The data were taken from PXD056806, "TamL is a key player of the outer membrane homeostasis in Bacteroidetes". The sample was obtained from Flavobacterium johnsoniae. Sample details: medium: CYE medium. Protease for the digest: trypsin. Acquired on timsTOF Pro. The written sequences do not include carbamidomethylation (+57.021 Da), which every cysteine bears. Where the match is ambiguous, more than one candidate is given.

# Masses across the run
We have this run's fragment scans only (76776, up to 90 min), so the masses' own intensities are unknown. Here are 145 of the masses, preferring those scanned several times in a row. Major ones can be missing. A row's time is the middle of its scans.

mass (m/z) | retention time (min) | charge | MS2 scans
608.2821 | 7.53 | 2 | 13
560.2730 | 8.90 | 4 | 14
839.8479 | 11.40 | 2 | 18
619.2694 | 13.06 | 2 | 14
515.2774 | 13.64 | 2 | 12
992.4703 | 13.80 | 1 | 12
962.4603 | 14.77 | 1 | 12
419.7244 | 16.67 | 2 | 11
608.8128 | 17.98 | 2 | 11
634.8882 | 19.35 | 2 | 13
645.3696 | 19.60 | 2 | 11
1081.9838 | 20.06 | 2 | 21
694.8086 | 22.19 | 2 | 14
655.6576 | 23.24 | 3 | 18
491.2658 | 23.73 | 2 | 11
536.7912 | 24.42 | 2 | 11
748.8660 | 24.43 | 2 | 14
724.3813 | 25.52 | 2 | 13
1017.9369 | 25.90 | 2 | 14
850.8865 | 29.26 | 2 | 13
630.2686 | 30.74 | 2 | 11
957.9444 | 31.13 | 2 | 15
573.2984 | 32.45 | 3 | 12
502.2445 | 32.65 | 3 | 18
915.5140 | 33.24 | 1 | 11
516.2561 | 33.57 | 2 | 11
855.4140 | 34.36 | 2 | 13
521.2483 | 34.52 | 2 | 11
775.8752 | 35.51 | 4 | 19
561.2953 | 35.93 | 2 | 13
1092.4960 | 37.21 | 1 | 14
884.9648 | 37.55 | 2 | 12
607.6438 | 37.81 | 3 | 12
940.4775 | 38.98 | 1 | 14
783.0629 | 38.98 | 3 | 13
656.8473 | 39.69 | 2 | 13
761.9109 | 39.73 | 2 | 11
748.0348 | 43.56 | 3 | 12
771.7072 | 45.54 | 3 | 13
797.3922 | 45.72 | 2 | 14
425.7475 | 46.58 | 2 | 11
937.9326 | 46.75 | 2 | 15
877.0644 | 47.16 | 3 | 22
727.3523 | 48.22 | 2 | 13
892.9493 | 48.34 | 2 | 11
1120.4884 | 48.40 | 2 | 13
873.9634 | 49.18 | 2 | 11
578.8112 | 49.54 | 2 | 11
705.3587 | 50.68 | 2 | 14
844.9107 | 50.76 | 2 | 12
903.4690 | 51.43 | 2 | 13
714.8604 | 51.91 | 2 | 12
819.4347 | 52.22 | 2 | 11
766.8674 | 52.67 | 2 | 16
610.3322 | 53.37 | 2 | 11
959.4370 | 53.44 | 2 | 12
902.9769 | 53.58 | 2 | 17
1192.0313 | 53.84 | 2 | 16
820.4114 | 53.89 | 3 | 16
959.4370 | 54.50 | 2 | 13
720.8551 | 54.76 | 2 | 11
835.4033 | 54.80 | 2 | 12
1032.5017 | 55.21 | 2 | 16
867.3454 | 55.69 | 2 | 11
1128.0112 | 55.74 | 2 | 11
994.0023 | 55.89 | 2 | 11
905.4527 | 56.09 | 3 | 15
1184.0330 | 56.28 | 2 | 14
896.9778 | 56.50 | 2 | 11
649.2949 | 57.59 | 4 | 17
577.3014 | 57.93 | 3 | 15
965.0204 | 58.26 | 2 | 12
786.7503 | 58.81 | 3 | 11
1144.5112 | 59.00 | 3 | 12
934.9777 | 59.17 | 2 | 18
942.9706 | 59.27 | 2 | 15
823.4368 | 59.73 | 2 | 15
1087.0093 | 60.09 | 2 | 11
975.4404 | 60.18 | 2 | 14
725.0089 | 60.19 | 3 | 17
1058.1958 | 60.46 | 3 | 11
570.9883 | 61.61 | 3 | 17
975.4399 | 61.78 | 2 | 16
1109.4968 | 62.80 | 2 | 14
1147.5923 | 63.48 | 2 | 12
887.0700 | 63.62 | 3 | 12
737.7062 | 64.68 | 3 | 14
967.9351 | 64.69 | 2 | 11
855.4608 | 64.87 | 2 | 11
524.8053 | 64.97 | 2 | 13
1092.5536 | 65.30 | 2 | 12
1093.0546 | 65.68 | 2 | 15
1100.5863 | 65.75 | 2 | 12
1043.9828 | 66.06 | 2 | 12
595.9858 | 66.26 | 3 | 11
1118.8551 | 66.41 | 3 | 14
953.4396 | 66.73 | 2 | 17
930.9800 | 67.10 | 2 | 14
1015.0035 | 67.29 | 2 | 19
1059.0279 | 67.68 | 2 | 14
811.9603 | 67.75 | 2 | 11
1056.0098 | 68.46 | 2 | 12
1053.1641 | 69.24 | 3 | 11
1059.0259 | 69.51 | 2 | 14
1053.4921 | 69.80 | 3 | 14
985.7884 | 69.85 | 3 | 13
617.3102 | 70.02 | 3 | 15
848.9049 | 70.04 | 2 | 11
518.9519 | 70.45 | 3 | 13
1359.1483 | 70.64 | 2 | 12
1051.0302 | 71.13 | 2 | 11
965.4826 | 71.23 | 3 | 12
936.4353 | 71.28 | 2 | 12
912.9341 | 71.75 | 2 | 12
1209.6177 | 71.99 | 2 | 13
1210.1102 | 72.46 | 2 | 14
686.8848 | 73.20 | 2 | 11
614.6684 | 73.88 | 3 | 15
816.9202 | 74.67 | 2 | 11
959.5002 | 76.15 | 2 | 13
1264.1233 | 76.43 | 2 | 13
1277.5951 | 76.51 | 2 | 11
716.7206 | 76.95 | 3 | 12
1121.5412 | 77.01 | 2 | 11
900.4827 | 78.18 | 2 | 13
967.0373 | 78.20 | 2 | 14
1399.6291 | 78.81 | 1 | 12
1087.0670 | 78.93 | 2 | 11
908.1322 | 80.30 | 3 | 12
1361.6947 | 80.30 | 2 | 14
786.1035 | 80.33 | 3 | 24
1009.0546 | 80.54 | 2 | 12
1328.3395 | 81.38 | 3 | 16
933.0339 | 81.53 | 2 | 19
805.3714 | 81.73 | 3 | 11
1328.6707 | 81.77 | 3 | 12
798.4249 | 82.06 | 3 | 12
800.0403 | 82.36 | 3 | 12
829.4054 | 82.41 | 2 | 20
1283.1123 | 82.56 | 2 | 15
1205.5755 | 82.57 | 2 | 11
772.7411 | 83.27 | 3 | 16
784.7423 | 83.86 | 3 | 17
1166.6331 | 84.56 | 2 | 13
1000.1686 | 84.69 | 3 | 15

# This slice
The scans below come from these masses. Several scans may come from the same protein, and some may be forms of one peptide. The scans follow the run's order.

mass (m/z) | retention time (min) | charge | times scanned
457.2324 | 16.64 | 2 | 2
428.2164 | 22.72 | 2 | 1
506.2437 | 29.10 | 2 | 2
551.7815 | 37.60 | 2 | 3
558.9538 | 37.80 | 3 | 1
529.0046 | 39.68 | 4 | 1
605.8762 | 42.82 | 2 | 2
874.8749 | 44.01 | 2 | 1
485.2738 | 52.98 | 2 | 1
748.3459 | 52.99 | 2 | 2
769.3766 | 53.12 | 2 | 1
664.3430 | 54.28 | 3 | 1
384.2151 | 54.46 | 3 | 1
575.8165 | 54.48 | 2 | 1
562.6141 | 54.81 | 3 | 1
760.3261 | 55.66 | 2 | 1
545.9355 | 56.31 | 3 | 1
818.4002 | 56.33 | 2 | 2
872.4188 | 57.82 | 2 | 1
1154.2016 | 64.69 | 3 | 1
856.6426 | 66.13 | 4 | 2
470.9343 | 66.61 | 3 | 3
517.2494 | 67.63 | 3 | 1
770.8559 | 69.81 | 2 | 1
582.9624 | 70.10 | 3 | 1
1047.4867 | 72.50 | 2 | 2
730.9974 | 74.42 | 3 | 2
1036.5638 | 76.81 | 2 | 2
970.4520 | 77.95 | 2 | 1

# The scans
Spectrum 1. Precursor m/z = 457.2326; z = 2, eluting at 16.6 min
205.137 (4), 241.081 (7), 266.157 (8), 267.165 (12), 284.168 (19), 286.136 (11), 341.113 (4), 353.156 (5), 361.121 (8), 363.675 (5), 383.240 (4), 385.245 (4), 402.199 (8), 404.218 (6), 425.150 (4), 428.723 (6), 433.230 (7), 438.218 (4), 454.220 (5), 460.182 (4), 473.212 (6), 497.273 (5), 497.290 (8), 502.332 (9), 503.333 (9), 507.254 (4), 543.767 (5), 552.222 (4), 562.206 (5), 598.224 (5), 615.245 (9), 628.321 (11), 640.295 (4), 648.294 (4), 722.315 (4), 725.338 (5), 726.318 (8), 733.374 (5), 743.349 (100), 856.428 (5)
Assignment: GLDMNVHK [near certain]
From: Glycoside hydrolase family 92 (Fjoh_2358, A5FHD9)
Peaks accounted for: y6 (743.349), y2 (284.168), y5 (628.321), b3 (286.136), y4 (497.290), y6-NH3 (726.318), y7(2+) (428.723), y6-H2O (725.338), y7 (856.428), y3 (383.240), DMNV internal (460.182)

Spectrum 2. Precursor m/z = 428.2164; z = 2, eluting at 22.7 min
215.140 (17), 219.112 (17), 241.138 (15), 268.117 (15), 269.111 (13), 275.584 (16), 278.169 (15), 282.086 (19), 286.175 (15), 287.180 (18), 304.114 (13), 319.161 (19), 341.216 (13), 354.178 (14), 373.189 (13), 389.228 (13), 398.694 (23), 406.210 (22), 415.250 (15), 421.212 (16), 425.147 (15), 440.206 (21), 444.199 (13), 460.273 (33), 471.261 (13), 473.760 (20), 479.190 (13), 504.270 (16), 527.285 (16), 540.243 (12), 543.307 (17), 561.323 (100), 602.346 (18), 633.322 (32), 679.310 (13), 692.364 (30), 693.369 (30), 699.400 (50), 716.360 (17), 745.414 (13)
Assignment: YMTALEK [very likely]
From: PgPepO oligopeptidase peptidase family M13 (Fjoh_0959, A5FLC8)
Peaks accounted for: y5 (561.323), y4 (460.273), y6 (692.364), y5-H2O (543.307), TAL internal (286.175)

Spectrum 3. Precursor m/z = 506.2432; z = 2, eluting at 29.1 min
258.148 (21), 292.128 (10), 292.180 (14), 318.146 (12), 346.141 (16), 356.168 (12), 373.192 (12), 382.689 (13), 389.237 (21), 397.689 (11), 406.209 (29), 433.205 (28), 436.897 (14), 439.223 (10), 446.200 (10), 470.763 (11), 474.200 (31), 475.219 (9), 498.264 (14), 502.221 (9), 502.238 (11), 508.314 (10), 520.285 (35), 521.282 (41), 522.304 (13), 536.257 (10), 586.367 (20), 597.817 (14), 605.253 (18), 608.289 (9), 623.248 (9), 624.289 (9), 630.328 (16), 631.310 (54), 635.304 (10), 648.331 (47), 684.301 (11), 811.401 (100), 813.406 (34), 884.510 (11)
Assignment: EAYQMLEK [near certain]
From: 2OG-Fe(II) oxygenase (Fjoh_2839, A5FG14)
Peaks accounted for: y6 (811.401), y5-NH3 (631.310), y5 (648.331), y4 (520.285), b4-H2O (474.200), y6(2+) (406.209), y7-NH3(2+) (433.205), y2-H2O (258.148), y3 (389.237), y5-H2O (630.328), b3-H2O (346.141), QML internal (373.192), y6-NH3(2+) (397.689), YQ internal (292.128), YQML internal (536.257), b5 (623.248)

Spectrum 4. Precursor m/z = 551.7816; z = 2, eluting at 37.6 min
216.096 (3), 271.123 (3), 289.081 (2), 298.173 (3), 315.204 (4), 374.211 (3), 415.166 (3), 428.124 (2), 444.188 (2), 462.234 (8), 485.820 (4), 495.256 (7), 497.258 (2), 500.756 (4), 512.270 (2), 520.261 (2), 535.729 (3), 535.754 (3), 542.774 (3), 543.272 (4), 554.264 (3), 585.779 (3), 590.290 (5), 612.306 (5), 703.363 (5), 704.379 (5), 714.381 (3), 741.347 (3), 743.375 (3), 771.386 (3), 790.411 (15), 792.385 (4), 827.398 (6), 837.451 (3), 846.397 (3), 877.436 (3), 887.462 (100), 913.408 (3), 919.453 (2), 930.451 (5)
Assignment: NTPSIQWEK [likely]
From: PgPepO oligopeptidase peptidase family M13 (Fjoh_0959, A5FLC8), if the peptide is right
Peaks accounted for: y7 (887.462), y6 (790.411), y3 (462.234), b5-H2O (495.256), b7 (827.398), y4 (590.290), precursor-NH3(2+) (543.272), precursor-H2O(2+) (542.774), b2 (216.096), PSI internal (298.173), QWE internal (444.188)

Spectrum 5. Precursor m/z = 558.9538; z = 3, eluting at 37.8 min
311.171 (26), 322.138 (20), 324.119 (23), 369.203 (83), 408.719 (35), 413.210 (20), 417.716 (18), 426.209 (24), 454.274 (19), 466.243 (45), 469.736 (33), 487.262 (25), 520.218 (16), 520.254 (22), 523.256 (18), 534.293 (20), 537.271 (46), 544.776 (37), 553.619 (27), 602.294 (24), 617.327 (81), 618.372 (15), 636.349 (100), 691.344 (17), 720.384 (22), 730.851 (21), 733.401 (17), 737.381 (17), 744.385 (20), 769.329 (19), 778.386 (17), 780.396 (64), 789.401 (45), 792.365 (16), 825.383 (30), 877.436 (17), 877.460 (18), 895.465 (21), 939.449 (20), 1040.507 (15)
Assignment: THNLAVTSAYNLNEK [near certain]
From: isocitrate dehydrogenase (NADP(+)) (Fjoh_2180, A5FHV3)
Peaks accounted for: b6 (636.349), b7(2+) (369.203), y5 (617.327), y6 (780.396), b5 (537.271), b4 (466.243), y8(2+) (469.736), y7(2+) (426.209), y9(2+) (520.254), b9 (895.465), SAY internal (322.138), b9-H2O (877.460), b13-H2O(2+) (691.344), b7 (737.381), y14-H2O(2+) (778.386), b10-H2O (1040.507)

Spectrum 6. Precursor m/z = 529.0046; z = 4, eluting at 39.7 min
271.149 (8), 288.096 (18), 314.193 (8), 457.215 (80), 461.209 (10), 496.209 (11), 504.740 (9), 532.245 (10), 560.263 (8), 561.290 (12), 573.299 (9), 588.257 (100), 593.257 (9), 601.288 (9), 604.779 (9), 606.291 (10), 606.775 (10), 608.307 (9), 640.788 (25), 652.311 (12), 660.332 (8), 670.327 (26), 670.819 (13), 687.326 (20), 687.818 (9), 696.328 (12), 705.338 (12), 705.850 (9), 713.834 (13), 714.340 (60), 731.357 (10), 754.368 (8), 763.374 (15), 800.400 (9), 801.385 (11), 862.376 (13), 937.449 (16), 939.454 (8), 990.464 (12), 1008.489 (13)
Assignment: RNADMVSSMLAHSDQSVHK [near certain]
From: Glycoside hydrolase family 92 (Fjoh_2358, A5FHD9)
Peaks accounted for: b5 (588.257), b4 (457.215), y12(2+) (670.327), b6 (687.326), y8 (937.449), y14(2+) (763.374), y13(2+) (713.834), y9 (1008.489), y6-NH3 (696.328), y9-H2O (990.464), y10(2+) (561.290), y13-NH3(2+) (705.338), y9(2+) (504.740), y7 (800.400), b2 (271.149), a5 (560.263), y14-H2O(2+) (754.368), a3 (314.193)

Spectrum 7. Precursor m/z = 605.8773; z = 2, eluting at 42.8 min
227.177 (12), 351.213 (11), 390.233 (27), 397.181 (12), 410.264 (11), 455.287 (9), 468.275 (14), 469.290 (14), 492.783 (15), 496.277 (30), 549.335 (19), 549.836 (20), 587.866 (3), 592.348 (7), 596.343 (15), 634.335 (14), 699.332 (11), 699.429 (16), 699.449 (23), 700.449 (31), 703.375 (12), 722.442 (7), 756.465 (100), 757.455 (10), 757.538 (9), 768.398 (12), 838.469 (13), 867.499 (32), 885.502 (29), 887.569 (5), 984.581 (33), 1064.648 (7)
Assignment: LLVEGPLVKDK [toss-up] / LLVEGPIVKDK [toss-up]
I/L variants: identical fragment masses.
From: isocitrate dehydrogenase (NADP(+)) (Fjoh_2180, A5FHV3)
Peaks accounted for (first sequence): y7 (756.465), y9 (984.581), y8-H2O (867.499), y8 (885.502), y3 (390.233), y6 (699.449), y10(2+) iso1 (549.836), y10(2+) (549.335), y9(2+) (492.783), b2 (227.177), b4 (455.287), b7 (722.442), b10 (1064.648)

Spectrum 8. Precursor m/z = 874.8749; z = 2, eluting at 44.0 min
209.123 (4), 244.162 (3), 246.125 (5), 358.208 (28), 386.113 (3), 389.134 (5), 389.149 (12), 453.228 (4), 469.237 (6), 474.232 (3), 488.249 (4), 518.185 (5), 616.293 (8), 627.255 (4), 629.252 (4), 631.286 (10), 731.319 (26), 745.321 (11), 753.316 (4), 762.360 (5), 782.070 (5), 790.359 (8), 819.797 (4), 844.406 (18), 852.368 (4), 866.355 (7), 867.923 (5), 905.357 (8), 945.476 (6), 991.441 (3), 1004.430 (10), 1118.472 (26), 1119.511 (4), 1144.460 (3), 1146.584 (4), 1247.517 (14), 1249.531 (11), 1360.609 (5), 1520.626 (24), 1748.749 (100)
Assignment: LDCLENCIDEENPK [near certain]
From: 2OG-Fe(II) oxygenase (Fjoh_2839, A5FG14)
Peaks accounted for: precursor (1748.749), y3 (358.208), y6 (731.319), y9 (1118.472), y12 (1520.626), y7 (844.406), y10 (1247.517), b3 (389.149), b6 (745.321), y8 (1004.430), b5 (631.286), b7 (905.357), y5 (616.293), precursor-NH3(2+) (866.355), y4-H2O (469.237), y11 (1360.609), y2 (244.162)

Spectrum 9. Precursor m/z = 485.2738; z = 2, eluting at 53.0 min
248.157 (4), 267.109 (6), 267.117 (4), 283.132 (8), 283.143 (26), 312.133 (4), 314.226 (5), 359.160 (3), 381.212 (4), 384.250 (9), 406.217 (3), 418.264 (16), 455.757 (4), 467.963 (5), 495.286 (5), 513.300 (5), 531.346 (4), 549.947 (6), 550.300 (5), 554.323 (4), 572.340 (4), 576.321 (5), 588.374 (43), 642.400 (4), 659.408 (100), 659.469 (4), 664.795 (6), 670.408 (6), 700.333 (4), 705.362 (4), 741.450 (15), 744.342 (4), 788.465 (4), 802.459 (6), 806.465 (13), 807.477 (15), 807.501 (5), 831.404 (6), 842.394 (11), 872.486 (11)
Assignment: YFAGIGITK [near certain]
From: PgPepO oligopeptidase peptidase family M13 (Fjoh_0959, A5FLC8)
Peaks accounted for: y7 (659.408), y6 (588.374), a2 (283.143), y4 (418.264), y8 (806.465), y2 (248.157), y8-H2O (788.465), y5 (531.346)

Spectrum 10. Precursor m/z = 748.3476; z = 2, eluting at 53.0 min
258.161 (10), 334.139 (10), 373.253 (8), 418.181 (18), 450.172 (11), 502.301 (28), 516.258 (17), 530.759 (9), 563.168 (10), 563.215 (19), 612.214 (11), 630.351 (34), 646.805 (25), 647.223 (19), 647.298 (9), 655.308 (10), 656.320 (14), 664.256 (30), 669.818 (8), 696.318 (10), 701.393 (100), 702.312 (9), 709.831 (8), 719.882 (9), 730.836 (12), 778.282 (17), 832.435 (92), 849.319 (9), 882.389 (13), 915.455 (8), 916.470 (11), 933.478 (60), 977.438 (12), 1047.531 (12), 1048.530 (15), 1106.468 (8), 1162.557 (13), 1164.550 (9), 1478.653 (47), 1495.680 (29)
Assignment: ADFDNTMAQEVVR [near certain]
From: Pyridine nucleotide-disulfide oxidoreductase (BKM63_06540, A0A1J7BV09)
Peaks accounted for: y6 (701.393), y7 (832.435), y8 (933.478), y5 (630.351), b6 (664.256), precursor (1495.680), y4 (502.301), y11-NH3(2+) (646.805), b5 (563.215), b6-NH3 (647.223), b7-NH3 (778.282), y9 iso1 (1048.530), y10 (1162.557), y9 (1047.531), y8-NH3 (916.470), b3 (334.139), y11(2+) (655.308), b8-NH3 (849.319), y3 (373.253), y8-H2O (915.455)

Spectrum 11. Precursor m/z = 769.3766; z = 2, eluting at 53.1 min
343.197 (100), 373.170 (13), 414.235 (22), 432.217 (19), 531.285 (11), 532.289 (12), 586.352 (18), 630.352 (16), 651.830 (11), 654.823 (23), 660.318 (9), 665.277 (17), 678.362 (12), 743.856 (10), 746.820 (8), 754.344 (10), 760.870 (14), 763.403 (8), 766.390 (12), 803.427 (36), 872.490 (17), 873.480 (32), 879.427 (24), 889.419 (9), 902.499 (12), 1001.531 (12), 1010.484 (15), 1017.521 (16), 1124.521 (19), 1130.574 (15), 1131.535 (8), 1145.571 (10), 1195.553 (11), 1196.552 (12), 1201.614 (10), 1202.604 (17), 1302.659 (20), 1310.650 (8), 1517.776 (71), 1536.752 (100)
Assignment: TQIANMNSFVQER [near certain]
From: ABC-type multidrug transport system, ATPase and permease component (SAMN05444388_102198, A0A1M5IPG6)
Peaks accounted for: b3 (343.197), y7 (879.427), y11(2+) (654.823), b4 (414.235), y9 (1124.521), y3 (432.217), y8 (1010.484), precursor-NH3(2+) (760.870), y5 (678.362), y10 iso1 (1196.552), y10 (1195.553), y4 (531.285)
Likely interfering peptide: YATAEEIEVIDQR, 2+, precursor 768.88. Ions: b6 (665.277), y7 (872.490), y8 (1001.531), y9 (1130.574), y10 (1201.614), y11 (1302.659)

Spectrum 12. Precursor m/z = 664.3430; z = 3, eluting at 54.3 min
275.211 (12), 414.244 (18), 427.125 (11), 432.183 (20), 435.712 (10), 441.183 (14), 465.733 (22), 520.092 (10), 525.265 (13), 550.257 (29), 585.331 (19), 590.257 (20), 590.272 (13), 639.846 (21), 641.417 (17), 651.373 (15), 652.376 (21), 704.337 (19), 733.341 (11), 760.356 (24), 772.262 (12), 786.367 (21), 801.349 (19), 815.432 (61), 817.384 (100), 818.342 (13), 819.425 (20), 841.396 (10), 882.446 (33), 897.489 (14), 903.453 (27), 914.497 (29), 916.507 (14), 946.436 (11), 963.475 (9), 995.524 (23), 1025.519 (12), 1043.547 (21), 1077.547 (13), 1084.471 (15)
Assignment: NIKGGDYSLEVETFYKK [very likely]
From: isocitrate dehydrogenase (NADP(+)) (Fjoh_2180, A5FHV3)
Peaks accounted for: b8-H2O (817.384), y6 (815.432), y15(2+) (882.446), y7 (914.497), b9-H2O(2+) (465.733), y8 (1043.547), y4 (585.331), y7-NH3 (897.489), y8-H2O (1025.519), y2 (275.211)

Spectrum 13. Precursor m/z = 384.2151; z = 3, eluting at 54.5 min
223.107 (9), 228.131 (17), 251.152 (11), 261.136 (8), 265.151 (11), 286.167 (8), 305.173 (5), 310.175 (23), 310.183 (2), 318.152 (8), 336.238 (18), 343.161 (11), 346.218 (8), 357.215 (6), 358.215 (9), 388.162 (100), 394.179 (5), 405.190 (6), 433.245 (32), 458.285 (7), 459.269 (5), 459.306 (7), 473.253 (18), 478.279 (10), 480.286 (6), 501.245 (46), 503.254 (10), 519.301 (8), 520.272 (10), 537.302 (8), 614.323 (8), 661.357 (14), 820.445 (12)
Assignment: TNRELNLYK [very likely]
From: Transcriptional regulator, XRE family (Fjoh_3106, A5FF97)
Peaks accounted for: b4 (501.245), y2 (310.175), y4-NH3 (520.272), y4 (537.302), b5 (614.323), y7-H2O(2+) (459.269)

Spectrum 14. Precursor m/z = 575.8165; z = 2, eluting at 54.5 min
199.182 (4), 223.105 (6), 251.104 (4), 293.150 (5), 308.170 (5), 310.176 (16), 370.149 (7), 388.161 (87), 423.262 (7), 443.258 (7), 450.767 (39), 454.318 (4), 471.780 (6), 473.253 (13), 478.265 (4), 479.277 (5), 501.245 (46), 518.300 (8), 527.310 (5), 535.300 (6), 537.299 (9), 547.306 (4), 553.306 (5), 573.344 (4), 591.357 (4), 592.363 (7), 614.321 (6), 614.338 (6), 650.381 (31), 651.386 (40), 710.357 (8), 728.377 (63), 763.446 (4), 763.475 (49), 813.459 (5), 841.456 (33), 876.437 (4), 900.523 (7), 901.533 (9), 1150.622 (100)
Same neutral mass as scan 13, at another charge and at about the same time. The peaks in common include that scan's b4, b5, y2 and y4.
Assignment: TNRELNLYK [near certain]
From: Transcriptional regulator, XRE family (Fjoh_3106, A5FF97)
Peaks accounted for: precursor (1150.622), b6 (728.377), b4 (501.245), b7 (841.456), y5 (650.381), y2 (310.176), y4 (537.299), b6-H2O (710.357), y3 (423.262), b5 (614.321), a7 (813.459), y2-NH3 (293.150)

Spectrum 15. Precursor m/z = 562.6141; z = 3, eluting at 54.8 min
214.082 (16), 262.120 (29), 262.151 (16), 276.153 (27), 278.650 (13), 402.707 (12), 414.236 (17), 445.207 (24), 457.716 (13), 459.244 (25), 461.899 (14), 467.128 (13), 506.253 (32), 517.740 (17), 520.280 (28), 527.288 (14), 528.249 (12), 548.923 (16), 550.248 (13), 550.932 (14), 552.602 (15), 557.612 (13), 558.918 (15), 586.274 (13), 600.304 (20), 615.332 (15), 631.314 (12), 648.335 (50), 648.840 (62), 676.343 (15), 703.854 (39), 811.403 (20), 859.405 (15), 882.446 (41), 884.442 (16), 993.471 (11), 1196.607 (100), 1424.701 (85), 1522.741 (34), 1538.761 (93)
Relative to scan 3, the neutral mass is about 674.35 Da heavier. Recurring here: that scan's y4, y5 and y6.
Assignment: FNEVGKEAYQMLEK [near certain]
From: 2OG-Fe(II) oxygenase (Fjoh_2839, A5FG14)
Peaks accounted for: y10 (1196.607), y13 (1538.761), y12 (1424.701), y5 (648.335), y7 (882.446), y12-H2O(2+) (703.854), y8(2+) (506.253), b2 (262.120), y4 (520.280), y2 (276.153), y6 (811.403), EVGK internal (414.236), y5-NH3 (631.314), y8-H2O (993.471)

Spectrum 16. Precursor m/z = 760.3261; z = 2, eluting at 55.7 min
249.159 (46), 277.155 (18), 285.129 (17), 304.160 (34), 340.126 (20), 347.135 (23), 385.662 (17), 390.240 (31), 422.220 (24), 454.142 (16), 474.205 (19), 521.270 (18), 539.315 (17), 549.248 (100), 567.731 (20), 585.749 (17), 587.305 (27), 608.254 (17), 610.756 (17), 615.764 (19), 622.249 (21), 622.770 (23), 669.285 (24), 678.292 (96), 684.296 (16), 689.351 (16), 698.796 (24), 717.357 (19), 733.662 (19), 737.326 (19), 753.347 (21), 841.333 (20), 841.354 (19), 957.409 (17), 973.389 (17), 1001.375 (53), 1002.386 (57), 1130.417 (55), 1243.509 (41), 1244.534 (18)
Assignment: YLLECYEGGMER [very likely]
From: Xanthine dehydrogenase, molybdenum binding subunit apoprotein (Fjoh_4200, A5FC64)
Peaks accounted for: y5 (549.248), y6 (678.292), y8 iso1 (1002.386), y9 (1130.417), y8 (1001.375), a2 (249.159), y10 (1243.509), y2 (304.160), b3 (390.240), y10(2+) (622.249), y4-H2O (474.205), y7 (841.354), b2 (277.155)

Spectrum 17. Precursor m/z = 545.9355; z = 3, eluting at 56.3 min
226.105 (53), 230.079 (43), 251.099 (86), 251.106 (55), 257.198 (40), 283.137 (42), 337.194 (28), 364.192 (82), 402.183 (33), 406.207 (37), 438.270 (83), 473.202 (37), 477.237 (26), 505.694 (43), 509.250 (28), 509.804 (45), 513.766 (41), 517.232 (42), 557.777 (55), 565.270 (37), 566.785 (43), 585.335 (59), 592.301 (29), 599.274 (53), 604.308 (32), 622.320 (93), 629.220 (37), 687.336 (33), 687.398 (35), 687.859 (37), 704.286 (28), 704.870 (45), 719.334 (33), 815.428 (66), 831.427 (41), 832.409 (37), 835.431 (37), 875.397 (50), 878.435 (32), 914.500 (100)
Compared with scan 12, the neutral mass is about 355.22 Da lighter. The peaks in common include that scan's y4, y6 and y7.
Assignment: GGDYSLEVETFYKK [very likely]
From: isocitrate dehydrogenase (NADP(+)) (Fjoh_2180, A5FHV3)
Peaks accounted for: y7 (914.500), y10(2+) (622.320), y3 (438.270), y6 (815.428), y4 (585.335), b3 (230.079), y8-NH3(2+) (513.766), y2-H2O (257.198), b7-H2O (704.286)

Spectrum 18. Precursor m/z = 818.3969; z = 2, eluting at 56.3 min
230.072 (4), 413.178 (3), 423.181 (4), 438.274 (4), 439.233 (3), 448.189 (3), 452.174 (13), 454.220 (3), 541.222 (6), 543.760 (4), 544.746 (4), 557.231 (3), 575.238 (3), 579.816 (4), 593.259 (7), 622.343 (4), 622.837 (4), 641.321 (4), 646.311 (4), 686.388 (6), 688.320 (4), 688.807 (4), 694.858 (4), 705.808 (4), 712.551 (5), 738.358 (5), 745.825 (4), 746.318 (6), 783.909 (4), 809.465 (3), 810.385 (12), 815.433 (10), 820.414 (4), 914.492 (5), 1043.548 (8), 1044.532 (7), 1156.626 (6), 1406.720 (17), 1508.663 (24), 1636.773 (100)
The same neutral mass as scan 17, at another charge and at about the same time. Shared peaks include that scan's y3, y6 and y7.
Assignment: GGDYSLEVETFYKK [near certain]
From: isocitrate dehydrogenase (NADP(+)) (Fjoh_2180, A5FHV3)
Peaks accounted for: y11 (1406.720), y6 (815.433), y8 (1043.548), b6 (593.259), y9 (1156.626), y5 (686.388), y7 (914.492), y3 (438.274), y11-H2O(2+) (694.858), y10(2+) (622.343), b6-H2O (575.238), FYK internal (439.233)

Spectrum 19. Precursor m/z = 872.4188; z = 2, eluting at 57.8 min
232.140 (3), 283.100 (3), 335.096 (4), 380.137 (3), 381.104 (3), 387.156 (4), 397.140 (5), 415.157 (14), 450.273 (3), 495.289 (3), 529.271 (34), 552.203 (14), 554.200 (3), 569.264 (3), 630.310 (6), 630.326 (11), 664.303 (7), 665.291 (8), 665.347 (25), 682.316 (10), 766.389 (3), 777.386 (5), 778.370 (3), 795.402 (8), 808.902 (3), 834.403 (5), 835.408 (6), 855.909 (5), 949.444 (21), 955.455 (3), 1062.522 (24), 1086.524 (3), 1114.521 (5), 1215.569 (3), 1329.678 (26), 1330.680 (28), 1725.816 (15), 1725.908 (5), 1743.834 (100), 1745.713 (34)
Assignment: ENGNPGLIDGFTPEQR [very likely]
From: PgPepO oligopeptidase peptidase family M13 (Fjoh_0959, A5FLC8)
Peaks accounted for: precursor (1743.834), y4 (529.271), y12 iso1 (1330.680), y12 (1329.678), y12(2+) (665.347), y9 (1062.522), y8 (949.444), b6-NH3 (552.203), b4 (415.157), y5 (630.326), b7 (682.316), b8 (795.402), b7-NH3 (665.291), b7-H2O (664.303), y7 (834.403), b4-H2O (397.140), y6 (777.386), b11 (1114.521), b12 (1215.569), b8-NH3 (778.370), a11 (1086.524), b3-H2O (283.100)

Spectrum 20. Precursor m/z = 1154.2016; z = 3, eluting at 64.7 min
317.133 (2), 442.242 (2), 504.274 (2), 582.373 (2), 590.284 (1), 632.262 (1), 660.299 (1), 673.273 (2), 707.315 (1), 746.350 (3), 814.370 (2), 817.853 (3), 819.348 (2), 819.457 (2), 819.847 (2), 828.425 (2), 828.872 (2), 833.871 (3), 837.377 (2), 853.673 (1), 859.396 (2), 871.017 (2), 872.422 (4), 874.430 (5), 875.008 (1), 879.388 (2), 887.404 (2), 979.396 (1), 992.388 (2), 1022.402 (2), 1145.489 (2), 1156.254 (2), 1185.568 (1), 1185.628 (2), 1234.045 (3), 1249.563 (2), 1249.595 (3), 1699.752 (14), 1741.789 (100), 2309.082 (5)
Assignment: none found

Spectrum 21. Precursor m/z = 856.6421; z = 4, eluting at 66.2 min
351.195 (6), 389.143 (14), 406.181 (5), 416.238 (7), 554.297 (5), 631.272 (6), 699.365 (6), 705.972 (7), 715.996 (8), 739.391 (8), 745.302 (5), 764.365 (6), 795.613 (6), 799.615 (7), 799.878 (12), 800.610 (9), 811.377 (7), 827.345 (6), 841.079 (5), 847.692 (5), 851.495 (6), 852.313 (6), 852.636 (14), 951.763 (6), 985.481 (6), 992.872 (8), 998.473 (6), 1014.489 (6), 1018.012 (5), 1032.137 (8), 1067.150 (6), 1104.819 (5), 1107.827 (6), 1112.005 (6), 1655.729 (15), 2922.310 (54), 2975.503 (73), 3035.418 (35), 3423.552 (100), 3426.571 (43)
Compared with scan 8, this peptide measures about 1674.80 Da heavier. Recurring here: that scan's b3 and b5. Shifted by that mass: that scan's y10 to 2922.310 (y24 here), y11 to 3035.418 (y25 here).
Assignment: LDCLENCIDEENPKKYEDISAGEFLHER [very likely]
From: 2OG-Fe(II) oxygenase (Fjoh_2839, A5FG14)
Peaks accounted for: precursor (3423.552), y24 (2922.310), y25 (3035.418), y27(2+) (1655.729), b3 (389.143), y26(4+) (799.615), y19(3+) (764.365), b5 (631.272), y5(2+) (351.195), y4 (554.297)

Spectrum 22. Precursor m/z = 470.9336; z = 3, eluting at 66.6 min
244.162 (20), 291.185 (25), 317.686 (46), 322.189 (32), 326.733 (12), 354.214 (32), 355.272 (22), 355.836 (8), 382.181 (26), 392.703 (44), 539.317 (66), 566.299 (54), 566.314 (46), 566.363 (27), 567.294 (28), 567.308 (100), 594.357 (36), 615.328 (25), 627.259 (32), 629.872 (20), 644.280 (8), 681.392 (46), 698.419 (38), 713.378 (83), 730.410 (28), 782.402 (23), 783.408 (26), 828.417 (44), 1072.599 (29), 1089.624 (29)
Assignment: ALHPFFNIVQPK [very likely]
From: Glycoside hydrolase family 92 (Fjoh_2358, A5FHD9)
Peaks accounted for: b6 (713.378), y6-NH3 (681.392), b5 (566.314), y6 (698.419), b3 (322.189), y3-H2O (354.214), y9-NH3 (1072.599), y9 (1089.624), y2 (244.162)

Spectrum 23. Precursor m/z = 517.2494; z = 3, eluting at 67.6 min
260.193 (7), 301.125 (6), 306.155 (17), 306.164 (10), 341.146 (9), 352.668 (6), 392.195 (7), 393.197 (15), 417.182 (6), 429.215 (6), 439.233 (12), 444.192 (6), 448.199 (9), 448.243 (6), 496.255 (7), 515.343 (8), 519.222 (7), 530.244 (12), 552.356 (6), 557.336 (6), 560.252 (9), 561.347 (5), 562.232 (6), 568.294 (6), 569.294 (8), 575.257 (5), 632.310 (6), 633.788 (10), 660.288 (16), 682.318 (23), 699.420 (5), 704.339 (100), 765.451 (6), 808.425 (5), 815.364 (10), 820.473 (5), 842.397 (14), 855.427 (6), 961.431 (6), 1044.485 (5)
Assignment: SVPFFMHPVSDMR [very likely]
From: 2OG-Fe(II) oxygenase (Fjoh_2839, A5FG14)
Peaks accounted for: y6 (704.339), y11(2+) (682.318), y2 (306.155), PFFMH internal (660.288), y10(2+) (633.788), y9(2+) (560.252), PFF internal (392.195), y6(2+) (352.668)

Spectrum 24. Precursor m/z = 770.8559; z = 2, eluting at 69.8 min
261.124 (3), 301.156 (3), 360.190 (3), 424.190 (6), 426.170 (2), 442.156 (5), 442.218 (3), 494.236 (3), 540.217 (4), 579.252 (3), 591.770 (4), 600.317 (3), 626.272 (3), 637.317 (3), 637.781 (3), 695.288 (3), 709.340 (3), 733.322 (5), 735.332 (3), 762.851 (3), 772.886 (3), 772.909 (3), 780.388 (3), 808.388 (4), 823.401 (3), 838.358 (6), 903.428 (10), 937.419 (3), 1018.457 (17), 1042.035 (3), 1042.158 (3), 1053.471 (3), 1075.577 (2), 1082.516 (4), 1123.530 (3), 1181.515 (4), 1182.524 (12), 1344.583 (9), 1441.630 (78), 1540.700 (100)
Assignment: VPYYDGLEYYMK [near certain]
From: Glycoside hydrolase family 92 (Fjoh_2358, A5FHD9)
Peaks accounted for: precursor (1540.700), y11 (1441.630), y8 (1018.457), y7 (903.428), y10 (1344.583), y3-NH3 (424.190), y5 (733.322), b7 (808.388), y9 (1181.515), b8 (937.419), a7 (780.388), y2-NH3 (261.124), b3 (360.190)

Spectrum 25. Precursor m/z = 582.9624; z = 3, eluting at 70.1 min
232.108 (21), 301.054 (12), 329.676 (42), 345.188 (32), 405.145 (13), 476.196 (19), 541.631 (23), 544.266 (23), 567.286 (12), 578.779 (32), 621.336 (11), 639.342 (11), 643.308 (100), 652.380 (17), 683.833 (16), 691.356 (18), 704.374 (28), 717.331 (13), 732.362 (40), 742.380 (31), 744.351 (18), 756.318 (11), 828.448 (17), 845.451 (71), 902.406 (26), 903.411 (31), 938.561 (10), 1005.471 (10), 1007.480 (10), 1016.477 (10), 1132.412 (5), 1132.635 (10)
Assignment: FIRGEEICVFDFSK [very likely]
From: Pyridine nucleotide-disulfide oxidoreductase (BKM63_06540, A0A1J7BV09)
Peaks accounted for: y5 (643.308), b7 (845.451), b6 (732.362), y6 (742.380), a6 (704.374), y7 (902.406), b9-NH3(2+) (544.266), b11(2+) (683.833), b8 (1005.471)

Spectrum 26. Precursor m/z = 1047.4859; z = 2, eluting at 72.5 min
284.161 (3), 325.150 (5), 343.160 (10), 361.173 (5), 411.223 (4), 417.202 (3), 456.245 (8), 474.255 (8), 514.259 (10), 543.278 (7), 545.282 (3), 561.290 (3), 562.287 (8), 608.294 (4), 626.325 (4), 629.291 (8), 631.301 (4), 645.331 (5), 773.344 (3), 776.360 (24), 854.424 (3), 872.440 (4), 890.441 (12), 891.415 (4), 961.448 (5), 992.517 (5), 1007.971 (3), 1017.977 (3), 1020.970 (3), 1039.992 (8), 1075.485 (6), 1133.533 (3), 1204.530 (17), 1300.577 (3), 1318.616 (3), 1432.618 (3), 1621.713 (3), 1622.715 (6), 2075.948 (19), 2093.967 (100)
Assignment: TASTLSTDIENANFDFYGK [near certain]
From: PgPepO oligopeptidase peptidase family M13 (Fjoh_0959, A5FLC8)
Peaks accounted for: precursor (2093.967), y6 (776.360), y10 (1204.530), b9 (890.441), b4-H2O (343.160), y4 (514.259), b5 (474.255), y5 (629.291), b5-H2O (456.245), b6-H2O (543.278), y9 (1075.485), b4 (361.173), y8 (961.448), b9-H2O (872.440), b13-H2O (1300.577), b6 (561.290), b11 (1133.533), b13 (1318.616), LSTD internal (417.202), y12 (1432.618)

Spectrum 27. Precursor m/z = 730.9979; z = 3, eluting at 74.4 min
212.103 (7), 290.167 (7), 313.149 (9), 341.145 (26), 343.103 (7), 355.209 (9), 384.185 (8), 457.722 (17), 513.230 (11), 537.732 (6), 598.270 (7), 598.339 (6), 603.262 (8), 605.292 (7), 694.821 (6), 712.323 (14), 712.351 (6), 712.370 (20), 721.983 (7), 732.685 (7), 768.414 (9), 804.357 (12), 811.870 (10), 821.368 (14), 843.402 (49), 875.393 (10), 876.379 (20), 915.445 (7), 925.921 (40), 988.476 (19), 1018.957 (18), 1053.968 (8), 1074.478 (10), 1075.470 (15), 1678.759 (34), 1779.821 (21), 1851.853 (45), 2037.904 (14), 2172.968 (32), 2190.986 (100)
Assignment: GPGEATGSFALECAMDELAHK [near certain]
From: Xanthine dehydrogenase, molybdenum binding subunit apoprotein (Fjoh_4200, A5FC64)
Peaks accounted for: precursor (2190.986), y7 (843.402), y17(2+) (925.921), y15 (1678.759), b4 (341.145), y16 (1779.821), y6 (712.370), b11 (988.476), y19(2+) (1018.957), y8(2+) (457.722), b9 (804.357), b6 (513.230), y9 (1074.478), b10 (875.393), y3 (355.209), a4 (313.149), b3 (212.103), y5-H2O(2+) (290.167), y9(2+) (537.732)

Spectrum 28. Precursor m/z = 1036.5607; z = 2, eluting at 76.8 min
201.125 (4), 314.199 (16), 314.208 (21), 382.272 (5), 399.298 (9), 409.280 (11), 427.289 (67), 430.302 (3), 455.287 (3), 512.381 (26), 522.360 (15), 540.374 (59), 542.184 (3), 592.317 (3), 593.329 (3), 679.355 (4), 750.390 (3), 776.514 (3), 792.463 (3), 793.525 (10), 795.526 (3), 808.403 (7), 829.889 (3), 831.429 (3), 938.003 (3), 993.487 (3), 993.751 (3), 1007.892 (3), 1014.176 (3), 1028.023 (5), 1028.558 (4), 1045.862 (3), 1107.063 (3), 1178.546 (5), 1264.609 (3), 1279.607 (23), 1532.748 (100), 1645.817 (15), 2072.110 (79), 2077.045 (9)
Assignment: SILLLPGVTNAGEGASGFNVR [near certain]
From: isocitrate dehydrogenase (NADP(+)) (Fjoh_2180, A5FHV3)
Peaks accounted for: y16 (1532.748), precursor (2072.110), b4 (427.289), b5 (540.374), a5 (512.381), y13 (1279.607), b3 (314.208), b5-H2O (522.360), y17 (1645.817), b4-H2O (409.280), b8 (793.525), a4 (399.298), y12 (1178.546), y6 (679.355), b2 (201.125), y10 (993.487), y7 (750.390), y5 (592.317)

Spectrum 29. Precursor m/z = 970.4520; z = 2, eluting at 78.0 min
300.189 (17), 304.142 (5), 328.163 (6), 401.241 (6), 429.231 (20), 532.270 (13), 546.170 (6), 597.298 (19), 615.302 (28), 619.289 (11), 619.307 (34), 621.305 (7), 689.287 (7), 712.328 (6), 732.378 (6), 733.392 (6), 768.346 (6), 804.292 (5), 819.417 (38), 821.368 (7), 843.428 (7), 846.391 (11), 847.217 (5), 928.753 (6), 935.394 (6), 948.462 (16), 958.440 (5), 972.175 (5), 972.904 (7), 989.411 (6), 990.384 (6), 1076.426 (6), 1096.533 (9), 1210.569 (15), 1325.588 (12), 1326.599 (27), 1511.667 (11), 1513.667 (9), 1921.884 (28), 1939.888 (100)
Assignment: SVIEWDDFESISDEIR [likely] / SVLEWDDFESISDEIR [long shot]
I/L variants: identical fragment masses.
From: Transporter, CPA2 family (SAMN05444388_102239, A0A1M5ITT9)
Peaks accounted for (first sequence): precursor (1939.888), y7 (819.417), y5 (619.307), b5 (615.302), b4 (429.231), b5-H2O (597.298), b3 (300.189), y8 (948.462), y10 (1210.569), y4 (532.270), y11 (1325.588), y12 (1511.667), a4 (401.241), y6 (732.378), b6-H2O (712.328)

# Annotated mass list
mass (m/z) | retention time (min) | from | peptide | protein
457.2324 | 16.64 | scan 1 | GLDMNVHK | Glycoside hydrolase family 92 (A5FHD9)
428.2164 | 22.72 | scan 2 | YMTALEK | PgPepO oligopeptidase peptidase family M13 (A5FLC8)
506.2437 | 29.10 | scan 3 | EAYQMLEK | 2OG-Fe(II) oxygenase (A5FG14)
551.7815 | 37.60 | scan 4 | NTPSIQWEK (uncertain) | PgPepO oligopeptidase peptidase family M13 (A5FLC8), if the peptide is right
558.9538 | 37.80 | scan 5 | THNLAVTSAYNLNEK | isocitrate dehydrogenase (NADP(+)) (A5FHV3)
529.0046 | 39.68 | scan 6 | RNADMVSSMLAHSDQSVHK | Glycoside hydrolase family 92 (A5FHD9)
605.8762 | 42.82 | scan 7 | LLVEGPLVKDK (I or L uncertain) | isocitrate dehydrogenase (NADP(+)) (A5FHV3)
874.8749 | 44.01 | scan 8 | LDCLENCIDEENPK | 2OG-Fe(II) oxygenase (A5FG14)
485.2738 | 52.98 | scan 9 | YFAGIGITK | PgPepO oligopeptidase peptidase family M13 (A5FLC8)
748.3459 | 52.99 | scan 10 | ADFDNTMAQEVVR | Pyridine nucleotide-disulfide oxidoreductase (A0A1J7BV09)
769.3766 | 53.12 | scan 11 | TQIANMNSFVQER | ABC-type multidrug transport system, ATPase and permease component (A0A1M5IPG6)
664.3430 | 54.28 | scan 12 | NIKGGDYSLEVETFYKK | isocitrate dehydrogenase (NADP(+)) (A5FHV3)
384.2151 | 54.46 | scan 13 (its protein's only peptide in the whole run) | TNRELNLYK | Transcriptional regulator, XRE family (A5FF97) (rests on one peptide)
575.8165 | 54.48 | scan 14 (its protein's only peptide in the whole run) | TNRELNLYK | Transcriptional regulator, XRE family (A5FF97) (rests on one peptide)
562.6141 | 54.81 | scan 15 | FNEVGKEAYQMLEK | 2OG-Fe(II) oxygenase (A5FG14)
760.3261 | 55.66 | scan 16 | YLLECYEGGMER | Xanthine dehydrogenase, molybdenum binding subunit apoprotein (A5FC64)
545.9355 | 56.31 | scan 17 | GGDYSLEVETFYKK | isocitrate dehydrogenase (NADP(+)) (A5FHV3)
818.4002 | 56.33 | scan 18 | GGDYSLEVETFYKK | isocitrate dehydrogenase (NADP(+)) (A5FHV3)
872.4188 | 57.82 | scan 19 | ENGNPGLIDGFTPEQR | PgPepO oligopeptidase peptidase family M13 (A5FLC8)
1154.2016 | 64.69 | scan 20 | not assigned | -
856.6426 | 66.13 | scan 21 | LDCLENCIDEENPKKYEDISAGEFLHER | 2OG-Fe(II) oxygenase (A5FG14)
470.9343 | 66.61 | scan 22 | ALHPFFNIVQPK | Glycoside hydrolase family 92 (A5FHD9)
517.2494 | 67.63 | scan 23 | SVPFFMHPVSDMR | 2OG-Fe(II) oxygenase (A5FG14)
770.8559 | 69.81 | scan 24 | VPYYDGLEYYMK | Glycoside hydrolase family 92 (A5FHD9)
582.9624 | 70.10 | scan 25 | FIRGEEICVFDFSK | Pyridine nucleotide-disulfide oxidoreductase (A0A1J7BV09)
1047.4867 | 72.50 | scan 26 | TASTLSTDIENANFDFYGK | PgPepO oligopeptidase peptidase family M13 (A5FLC8)
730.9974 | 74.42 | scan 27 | GPGEATGSFALECAMDELAHK | Xanthine dehydrogenase, molybdenum binding subunit apoprotein (A5FC64)
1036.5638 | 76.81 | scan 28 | SILLLPGVTNAGEGASGFNVR | isocitrate dehydrogenase (NADP(+)) (A5FHV3)
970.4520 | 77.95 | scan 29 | SVIEWDDFESISDEIR (I or L uncertain) | Transporter, CPA2 family (A0A1M5ITT9)

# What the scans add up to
- Scans 1, 6, 22 and 24: 4 peptides of Glycoside hydrolase family 92 (Fjoh_2358, A5FHD9). These scans cover residues 371-378, 396-426 and 476-487 of its 778 residues.
- Scans 2, 9, 19 and 26: 4 peptides of PgPepO oligopeptidase peptidase family M13 (Fjoh_0959, A5FLC8). These scans cover residues 285-293, 304-310, 332-350 and 616-631 of its 698 residues. Scan 4 may belong here too.
- Scans 3, 8, 15, 21 and 23: 5 peptides of 2OG-Fe(II) oxygenase (Fjoh_2839, A5FG14). These scans cover residues 129-142 and 267-307 of its 316 residues.
- Scans 5, 7, 12, 17, 18 and 28: 5 peptides of isocitrate dehydrogenase (NADP(+)) (Fjoh_2180, A5FHV3). These scans cover residues 150-170, 251-261, 568-584 and 666-680 of its 793 residues.
- Scans 10 and 25: 2 peptides of Pyridine nucleotide-disulfide oxidoreductase (BKM63_06540, A0A1J7BV09). These scans cover residues 78-91 and 106-118 of its 416 residues.
- Scans 16 and 27: 2 peptides of Xanthine dehydrogenase, molybdenum binding subunit apoprotein (Fjoh_4200, A5FC64). These scans cover residues 343-363 and 391-402 of its 733 residues.